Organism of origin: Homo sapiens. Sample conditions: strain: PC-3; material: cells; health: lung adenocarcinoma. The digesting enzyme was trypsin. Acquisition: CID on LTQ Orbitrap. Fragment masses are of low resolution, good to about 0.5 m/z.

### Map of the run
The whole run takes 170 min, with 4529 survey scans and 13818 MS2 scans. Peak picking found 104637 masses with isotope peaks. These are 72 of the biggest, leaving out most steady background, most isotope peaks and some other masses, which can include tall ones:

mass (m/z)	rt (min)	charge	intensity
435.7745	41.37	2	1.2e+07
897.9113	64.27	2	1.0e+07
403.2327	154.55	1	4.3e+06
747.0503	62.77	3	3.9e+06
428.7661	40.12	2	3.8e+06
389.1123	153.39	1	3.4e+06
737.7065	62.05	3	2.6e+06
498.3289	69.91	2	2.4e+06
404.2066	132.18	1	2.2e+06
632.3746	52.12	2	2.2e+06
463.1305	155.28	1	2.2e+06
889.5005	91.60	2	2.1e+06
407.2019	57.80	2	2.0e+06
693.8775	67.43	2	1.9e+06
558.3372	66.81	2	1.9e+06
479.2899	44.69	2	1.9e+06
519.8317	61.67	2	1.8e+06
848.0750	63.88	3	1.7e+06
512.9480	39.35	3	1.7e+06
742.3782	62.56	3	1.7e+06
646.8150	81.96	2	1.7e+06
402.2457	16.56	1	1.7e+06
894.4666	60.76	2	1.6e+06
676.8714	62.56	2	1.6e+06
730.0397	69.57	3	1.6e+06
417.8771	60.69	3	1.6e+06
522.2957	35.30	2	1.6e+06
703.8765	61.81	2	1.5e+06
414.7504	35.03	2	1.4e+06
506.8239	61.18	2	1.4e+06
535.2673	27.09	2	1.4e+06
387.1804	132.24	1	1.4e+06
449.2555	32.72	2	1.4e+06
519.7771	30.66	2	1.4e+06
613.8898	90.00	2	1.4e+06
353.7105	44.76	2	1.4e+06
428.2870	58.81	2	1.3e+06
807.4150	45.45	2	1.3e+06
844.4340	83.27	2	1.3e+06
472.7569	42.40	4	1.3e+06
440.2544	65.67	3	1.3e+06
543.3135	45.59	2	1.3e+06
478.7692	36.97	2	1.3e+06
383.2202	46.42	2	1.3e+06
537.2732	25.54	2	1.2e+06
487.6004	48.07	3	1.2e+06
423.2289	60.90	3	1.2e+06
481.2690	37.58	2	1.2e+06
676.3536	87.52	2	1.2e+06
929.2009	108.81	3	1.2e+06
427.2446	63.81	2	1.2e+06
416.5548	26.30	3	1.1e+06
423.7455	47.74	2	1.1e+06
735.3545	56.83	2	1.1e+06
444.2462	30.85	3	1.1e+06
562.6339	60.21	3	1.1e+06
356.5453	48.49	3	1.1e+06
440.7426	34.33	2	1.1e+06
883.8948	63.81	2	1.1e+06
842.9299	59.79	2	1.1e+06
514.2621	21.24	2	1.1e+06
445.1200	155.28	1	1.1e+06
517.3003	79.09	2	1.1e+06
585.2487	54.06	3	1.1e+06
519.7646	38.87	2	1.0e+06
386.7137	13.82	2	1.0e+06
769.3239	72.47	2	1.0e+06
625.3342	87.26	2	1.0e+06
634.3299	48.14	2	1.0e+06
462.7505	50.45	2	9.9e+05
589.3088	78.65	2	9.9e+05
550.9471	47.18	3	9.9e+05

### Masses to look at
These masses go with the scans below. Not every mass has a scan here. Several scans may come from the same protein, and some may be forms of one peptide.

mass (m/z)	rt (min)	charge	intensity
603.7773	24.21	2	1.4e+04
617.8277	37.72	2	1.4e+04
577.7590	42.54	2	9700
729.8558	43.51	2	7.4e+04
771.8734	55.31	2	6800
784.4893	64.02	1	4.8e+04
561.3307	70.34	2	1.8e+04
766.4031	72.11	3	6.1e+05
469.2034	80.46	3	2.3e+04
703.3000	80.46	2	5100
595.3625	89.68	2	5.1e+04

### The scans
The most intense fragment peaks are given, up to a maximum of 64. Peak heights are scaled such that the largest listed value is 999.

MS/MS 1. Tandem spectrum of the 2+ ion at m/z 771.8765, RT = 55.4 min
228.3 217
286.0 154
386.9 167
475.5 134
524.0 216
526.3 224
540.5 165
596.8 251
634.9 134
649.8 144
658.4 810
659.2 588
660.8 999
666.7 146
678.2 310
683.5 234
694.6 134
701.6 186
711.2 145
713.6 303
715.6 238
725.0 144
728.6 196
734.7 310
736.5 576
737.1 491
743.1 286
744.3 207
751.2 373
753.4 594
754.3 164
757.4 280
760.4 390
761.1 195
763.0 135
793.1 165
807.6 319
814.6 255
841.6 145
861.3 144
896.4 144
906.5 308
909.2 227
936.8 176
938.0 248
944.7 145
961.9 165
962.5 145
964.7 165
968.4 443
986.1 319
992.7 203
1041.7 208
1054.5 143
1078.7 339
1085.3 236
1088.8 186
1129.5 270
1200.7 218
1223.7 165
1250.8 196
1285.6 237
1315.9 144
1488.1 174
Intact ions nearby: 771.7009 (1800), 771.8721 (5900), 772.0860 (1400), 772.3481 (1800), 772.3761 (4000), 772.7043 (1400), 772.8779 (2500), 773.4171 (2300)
Peptide: VLNFYVANADDSSK
Reliability: 90%
Competing matches: n/a
From: Dedicator of cytokinesis protein 5 (DOCK5, Q9H7D0)
Peak identities:
ion	m/z
y7 or b6	736.5
precursor-H2O^2+	763.0
y8 or b7	807.6
y9	906.5
b9	992.7

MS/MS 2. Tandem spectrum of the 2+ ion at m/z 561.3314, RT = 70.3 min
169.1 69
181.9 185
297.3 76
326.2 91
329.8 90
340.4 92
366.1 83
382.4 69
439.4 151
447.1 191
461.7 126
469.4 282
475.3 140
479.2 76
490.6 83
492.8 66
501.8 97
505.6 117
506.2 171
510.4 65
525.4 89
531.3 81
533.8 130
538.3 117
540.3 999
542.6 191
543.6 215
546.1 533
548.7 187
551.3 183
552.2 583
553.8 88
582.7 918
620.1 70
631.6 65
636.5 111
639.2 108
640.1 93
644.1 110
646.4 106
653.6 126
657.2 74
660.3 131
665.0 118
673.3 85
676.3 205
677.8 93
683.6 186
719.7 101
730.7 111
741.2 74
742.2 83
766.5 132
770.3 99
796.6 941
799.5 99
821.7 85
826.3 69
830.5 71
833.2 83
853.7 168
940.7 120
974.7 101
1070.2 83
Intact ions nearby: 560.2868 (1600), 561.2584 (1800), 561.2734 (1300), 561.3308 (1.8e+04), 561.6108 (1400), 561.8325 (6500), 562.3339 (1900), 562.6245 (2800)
Peptide: KNILLTIGSY
Reliability: 99%
Competing matches: n/a
From: Multifunctional protein CAD (CAD, P27708)
Peak identities:
ion	m/z
y3	326.2
y4	439.4
b4	469.4
y5	540.3
precursor-H2O^2+	552.2
b5	582.7
y6	653.6
b6	683.6
y7	766.5
b7	796.6
b8	853.7
b9	940.7

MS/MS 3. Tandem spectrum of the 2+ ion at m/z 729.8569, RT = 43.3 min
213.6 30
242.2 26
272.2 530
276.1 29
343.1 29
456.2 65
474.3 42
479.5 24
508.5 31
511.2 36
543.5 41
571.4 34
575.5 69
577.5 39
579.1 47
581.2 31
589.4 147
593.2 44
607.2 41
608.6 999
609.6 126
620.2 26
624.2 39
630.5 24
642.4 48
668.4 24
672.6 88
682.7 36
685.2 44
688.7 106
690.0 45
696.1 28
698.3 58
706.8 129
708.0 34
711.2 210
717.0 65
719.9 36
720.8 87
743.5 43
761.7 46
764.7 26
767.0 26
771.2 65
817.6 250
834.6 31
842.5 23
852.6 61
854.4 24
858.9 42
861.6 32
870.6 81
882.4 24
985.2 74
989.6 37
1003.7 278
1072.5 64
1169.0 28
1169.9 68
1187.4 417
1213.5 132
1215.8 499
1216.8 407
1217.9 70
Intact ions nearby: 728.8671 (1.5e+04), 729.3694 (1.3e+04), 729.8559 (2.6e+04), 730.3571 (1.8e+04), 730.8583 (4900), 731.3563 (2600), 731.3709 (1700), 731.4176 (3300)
Peptide: VNEISVEVDSDPR
Reliability: 99%
Competing matches: n/a
From: Multifunctional protein CAD (CAD, P27708)
Peak identities:
ion	m/z
y2	272.2
y4	474.3
b5	543.5
y5-H2O	571.4
y5	589.4
b6	642.4
precursor-H2O^2+	720.8
a7	743.5
y7	817.6
b8-H2O	852.6
b8	870.6
y9	1003.7
b10	1072.5
b11	1187.4

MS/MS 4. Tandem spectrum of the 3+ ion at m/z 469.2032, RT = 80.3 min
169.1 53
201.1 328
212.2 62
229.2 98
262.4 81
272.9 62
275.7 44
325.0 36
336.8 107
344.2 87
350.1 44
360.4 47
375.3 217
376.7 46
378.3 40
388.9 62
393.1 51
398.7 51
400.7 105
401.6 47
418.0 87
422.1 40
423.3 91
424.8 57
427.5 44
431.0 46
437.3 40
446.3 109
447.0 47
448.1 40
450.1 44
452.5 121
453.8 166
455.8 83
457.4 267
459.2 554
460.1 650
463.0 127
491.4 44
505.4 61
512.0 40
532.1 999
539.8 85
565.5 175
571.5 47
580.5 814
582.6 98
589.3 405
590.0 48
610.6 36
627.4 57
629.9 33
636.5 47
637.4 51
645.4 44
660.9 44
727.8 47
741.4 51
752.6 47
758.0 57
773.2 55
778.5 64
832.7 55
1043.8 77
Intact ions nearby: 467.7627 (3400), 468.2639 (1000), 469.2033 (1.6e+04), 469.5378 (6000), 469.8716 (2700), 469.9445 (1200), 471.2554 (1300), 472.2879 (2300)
Peptide: DGGNGTSPDFSHSK
Reliability: 90%
Competing matches: n/a
From: Cyclic AMP-responsive element-binding protein 3-like protein 1 (CREB3L1, Q96BA8)
Peak identities:
ion	m/z
b5^2+	201.1
b3-H2O	212.2
b4	344.2
y10^2+	532.1

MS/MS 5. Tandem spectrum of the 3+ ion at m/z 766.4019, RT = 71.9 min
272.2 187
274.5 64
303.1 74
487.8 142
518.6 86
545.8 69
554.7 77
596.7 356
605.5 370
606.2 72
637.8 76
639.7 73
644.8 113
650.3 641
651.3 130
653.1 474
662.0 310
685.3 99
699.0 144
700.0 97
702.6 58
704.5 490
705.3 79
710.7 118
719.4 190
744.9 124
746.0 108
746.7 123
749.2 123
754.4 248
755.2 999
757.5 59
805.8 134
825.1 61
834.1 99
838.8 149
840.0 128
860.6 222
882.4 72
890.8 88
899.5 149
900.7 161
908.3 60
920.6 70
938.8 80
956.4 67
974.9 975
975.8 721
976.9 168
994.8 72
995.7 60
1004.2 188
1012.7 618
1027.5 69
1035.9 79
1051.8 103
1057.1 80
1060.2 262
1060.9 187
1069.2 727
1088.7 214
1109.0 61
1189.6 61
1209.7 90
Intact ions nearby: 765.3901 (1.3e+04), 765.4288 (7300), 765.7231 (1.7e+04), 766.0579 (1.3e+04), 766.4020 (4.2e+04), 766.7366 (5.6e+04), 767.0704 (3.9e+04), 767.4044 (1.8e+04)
Peptide: NTQMVSSNIITPISLDDVPPR
Reliability: 25%
Competing matches: n/a
From: High affinity cAMP-specific and IBMX-insensitive 3',5'-cyclic phosphodiesterase 8A (PDE8A, O60658), if the peptide is right
Peak identities:
ion	m/z
y2	272.2
y11^2+	605.5
y12-H2O^2+	653.1
y12^2+	662.0
b10	1088.7
b11	1189.6
y11	1209.7

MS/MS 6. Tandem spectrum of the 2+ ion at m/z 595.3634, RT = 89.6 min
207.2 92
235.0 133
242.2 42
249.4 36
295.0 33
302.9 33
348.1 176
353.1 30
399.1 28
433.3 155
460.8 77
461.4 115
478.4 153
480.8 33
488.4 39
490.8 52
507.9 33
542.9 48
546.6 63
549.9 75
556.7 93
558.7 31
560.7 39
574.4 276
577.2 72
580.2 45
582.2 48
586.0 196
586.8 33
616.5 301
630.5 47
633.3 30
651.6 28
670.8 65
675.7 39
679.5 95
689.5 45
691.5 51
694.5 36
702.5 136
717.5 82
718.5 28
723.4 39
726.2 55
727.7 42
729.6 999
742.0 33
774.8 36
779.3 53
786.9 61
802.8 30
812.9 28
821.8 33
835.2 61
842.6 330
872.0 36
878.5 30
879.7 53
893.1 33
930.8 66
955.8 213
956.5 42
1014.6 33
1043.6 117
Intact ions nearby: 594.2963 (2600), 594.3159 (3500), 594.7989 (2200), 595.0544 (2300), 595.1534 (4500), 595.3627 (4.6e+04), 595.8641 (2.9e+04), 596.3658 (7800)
Peptide: YALLLQDLLK
Reliability: 99%
Competing matches: n/a
From: Pleckstrin homology domain-containing family G member 4B (PLEKHG4B, Q96PX9)
Peak identities:
ion	m/z
a2	207.2
b2	235.0
y2-H2O	242.2
b3	348.1
a4	433.3
b4	461.4
y8^2+	478.4
y4	488.4
b5	574.4
y5	616.5
b6	702.5
y6	729.6
y7	842.6
b8	930.8
y8	955.8
b9	1043.6

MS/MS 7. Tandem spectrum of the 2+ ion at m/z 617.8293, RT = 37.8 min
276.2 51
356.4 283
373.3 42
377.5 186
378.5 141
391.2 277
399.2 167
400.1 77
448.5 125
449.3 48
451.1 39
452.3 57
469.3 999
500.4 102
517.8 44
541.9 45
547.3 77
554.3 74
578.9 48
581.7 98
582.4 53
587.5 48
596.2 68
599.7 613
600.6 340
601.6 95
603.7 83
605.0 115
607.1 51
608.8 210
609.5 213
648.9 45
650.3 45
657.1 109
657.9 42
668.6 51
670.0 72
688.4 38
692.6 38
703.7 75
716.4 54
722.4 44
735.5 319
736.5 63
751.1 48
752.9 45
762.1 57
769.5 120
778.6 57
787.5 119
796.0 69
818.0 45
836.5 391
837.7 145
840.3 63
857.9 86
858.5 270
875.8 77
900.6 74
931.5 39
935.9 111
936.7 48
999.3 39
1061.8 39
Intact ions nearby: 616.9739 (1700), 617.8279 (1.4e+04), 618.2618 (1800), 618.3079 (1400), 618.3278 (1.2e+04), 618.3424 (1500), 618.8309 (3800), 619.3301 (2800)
Peptide: GLEVTSTVATEK
Reliability: 99%
Competing matches: n/a
From: Pleckstrin homology domain-containing family G member 4B (PLEKHG4B, Q96PX9)
Peak identities:
ion	m/z
y2	276.2
y3	377.5
b4	399.2
y4	448.5
y4 isotope	449.3
b5	500.4
y5	547.3
b6	587.5
precursor-H2O^2+	608.8
b7	688.4
y7	735.5
y7 isotope	736.5
b8-H2O	769.5
b8	787.5
y8	836.5
y8 isotope	837.7
b9	858.5

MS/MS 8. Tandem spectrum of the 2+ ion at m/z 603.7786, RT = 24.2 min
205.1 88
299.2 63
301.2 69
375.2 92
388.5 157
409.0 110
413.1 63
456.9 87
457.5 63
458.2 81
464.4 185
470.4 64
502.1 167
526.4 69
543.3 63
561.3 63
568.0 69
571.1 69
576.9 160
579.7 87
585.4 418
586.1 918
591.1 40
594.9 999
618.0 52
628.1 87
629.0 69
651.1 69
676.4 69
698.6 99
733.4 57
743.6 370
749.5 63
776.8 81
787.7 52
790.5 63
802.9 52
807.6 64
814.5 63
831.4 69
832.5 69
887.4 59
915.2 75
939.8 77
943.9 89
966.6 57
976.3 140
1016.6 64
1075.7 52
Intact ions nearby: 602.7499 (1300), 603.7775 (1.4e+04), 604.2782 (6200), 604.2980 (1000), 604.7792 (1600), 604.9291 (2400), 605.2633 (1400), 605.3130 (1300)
Peptide: GFSTADGGGGPGAR
Reliability: 99%
Competing matches: n/a
From: Pleckstrin homology domain-containing family G member 4B (PLEKHG4B, Q96PX9)
Peak identities:
ion	m/z
b2	205.1
b4-H2O	375.2
y5	456.9
y11^2+	458.2
y12^2+	502.1
y7	571.1
precursor-H2O^2+	594.9
y8	628.1
y9	743.6
y11	915.2

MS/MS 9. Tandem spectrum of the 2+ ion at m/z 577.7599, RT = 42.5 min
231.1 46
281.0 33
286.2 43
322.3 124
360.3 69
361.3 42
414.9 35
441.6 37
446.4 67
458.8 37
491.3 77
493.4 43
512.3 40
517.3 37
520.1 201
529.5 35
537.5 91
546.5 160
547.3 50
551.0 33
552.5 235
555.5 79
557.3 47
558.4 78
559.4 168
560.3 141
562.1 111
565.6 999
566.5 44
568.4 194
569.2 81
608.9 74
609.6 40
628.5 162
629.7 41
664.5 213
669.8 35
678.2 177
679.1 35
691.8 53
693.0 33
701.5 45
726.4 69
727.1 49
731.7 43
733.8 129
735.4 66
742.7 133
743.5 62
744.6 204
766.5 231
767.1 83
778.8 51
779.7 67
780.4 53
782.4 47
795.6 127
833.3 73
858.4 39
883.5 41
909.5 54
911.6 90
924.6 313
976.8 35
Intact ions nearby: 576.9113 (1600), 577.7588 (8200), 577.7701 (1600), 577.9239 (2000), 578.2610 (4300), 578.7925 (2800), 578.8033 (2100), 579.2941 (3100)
Peptide: TEEMVQDFR
Reliability: 98%
Competing matches: n/a
From: Pleckstrin homology domain-containing family G member 4B (PLEKHG4B, Q96PX9)
Peak identities:
ion	m/z
y2	322.3
b3	360.3
b4	491.3
y4	565.6
y4 isotope	566.5
y5	664.5
b6-NH3	701.5
y6	795.6
y7	924.6

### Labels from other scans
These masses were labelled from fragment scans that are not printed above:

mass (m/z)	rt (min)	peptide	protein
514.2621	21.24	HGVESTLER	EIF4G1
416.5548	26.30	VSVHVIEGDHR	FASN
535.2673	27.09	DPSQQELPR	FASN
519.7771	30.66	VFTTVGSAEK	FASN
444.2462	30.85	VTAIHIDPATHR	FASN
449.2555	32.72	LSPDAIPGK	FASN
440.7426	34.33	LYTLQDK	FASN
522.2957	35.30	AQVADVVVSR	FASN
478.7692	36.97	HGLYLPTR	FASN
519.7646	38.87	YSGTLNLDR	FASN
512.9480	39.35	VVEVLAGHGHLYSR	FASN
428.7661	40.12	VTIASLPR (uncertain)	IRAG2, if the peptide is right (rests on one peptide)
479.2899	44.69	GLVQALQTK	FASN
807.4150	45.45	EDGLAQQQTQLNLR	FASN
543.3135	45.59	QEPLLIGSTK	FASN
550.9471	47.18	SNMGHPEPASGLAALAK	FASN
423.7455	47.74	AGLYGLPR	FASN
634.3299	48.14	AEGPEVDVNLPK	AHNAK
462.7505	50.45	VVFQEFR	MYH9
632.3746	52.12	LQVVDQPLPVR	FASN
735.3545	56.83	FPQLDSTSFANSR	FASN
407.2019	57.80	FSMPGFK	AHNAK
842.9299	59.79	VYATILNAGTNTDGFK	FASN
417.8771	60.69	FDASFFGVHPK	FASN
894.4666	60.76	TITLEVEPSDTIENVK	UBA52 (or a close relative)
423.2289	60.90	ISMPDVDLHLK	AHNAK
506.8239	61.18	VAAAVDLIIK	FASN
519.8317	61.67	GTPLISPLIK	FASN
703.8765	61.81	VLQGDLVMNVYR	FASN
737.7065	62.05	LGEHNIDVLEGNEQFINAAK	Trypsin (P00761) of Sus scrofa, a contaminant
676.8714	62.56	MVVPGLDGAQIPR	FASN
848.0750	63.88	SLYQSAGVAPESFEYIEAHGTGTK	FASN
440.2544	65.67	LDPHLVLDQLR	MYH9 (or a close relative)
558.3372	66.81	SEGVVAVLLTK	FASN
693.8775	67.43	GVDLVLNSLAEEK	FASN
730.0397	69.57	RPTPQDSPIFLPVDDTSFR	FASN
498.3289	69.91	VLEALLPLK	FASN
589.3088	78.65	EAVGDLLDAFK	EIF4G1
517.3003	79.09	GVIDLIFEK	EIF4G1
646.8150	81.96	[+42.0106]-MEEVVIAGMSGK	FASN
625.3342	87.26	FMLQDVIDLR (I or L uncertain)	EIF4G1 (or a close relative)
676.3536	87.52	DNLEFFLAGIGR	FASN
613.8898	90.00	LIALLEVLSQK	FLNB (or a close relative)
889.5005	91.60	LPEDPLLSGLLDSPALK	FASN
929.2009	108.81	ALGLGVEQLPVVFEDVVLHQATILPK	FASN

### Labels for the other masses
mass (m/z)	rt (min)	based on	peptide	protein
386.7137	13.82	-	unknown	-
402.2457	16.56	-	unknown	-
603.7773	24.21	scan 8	GFSTADGGGGPGAR	PLEKHG4B
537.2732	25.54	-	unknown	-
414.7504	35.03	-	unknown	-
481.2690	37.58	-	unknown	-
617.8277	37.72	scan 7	GLEVTSTVATEK	PLEKHG4B
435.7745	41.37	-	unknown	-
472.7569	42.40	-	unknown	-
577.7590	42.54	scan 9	TEEMVQDFR	PLEKHG4B
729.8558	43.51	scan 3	VNEISVEVDSDPR	CAD
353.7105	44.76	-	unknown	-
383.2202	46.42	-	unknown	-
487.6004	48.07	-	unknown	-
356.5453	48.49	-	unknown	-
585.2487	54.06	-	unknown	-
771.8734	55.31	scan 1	VLNFYVANADDSSK	DOCK5
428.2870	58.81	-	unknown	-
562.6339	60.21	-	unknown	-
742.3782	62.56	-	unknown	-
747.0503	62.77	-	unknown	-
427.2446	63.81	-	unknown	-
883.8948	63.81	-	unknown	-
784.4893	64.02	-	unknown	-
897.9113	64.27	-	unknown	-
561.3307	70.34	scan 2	KNILLTIGSY	CAD
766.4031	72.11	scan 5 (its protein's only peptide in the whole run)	NTQMVSSNIITPISLDDVPPR (only a guess)	PDE8A, if the peptide is right (rests on one peptide)
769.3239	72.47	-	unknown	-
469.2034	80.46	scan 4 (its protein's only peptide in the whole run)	DGGNGTSPDFSHSK	CREB3L1 (rests on one peptide)
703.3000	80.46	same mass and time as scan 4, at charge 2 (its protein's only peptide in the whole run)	DGGNGTSPDFSHSK	CREB3L1 (rests on one peptide)
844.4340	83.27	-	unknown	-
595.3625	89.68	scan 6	YALLLQDLLK	PLEKHG4B
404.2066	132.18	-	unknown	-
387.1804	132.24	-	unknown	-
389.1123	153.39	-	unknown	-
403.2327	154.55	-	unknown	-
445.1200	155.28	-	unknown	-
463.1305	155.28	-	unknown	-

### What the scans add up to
- Scans 2 and 3: 2 peptides of Multifunctional protein CAD (CAD, P27708). These scans cover residues 1313-1322 and 2188-2200 of its 2225 residues.
- Scans 6, 7, 8 and 9: 4 peptides of Pleckstrin homology domain-containing family G member 4B (PLEKHG4B, Q96PX9). These scans cover residues 2-15, 846-854, 1110-1121 and 1299-1308 of its 1627 residues.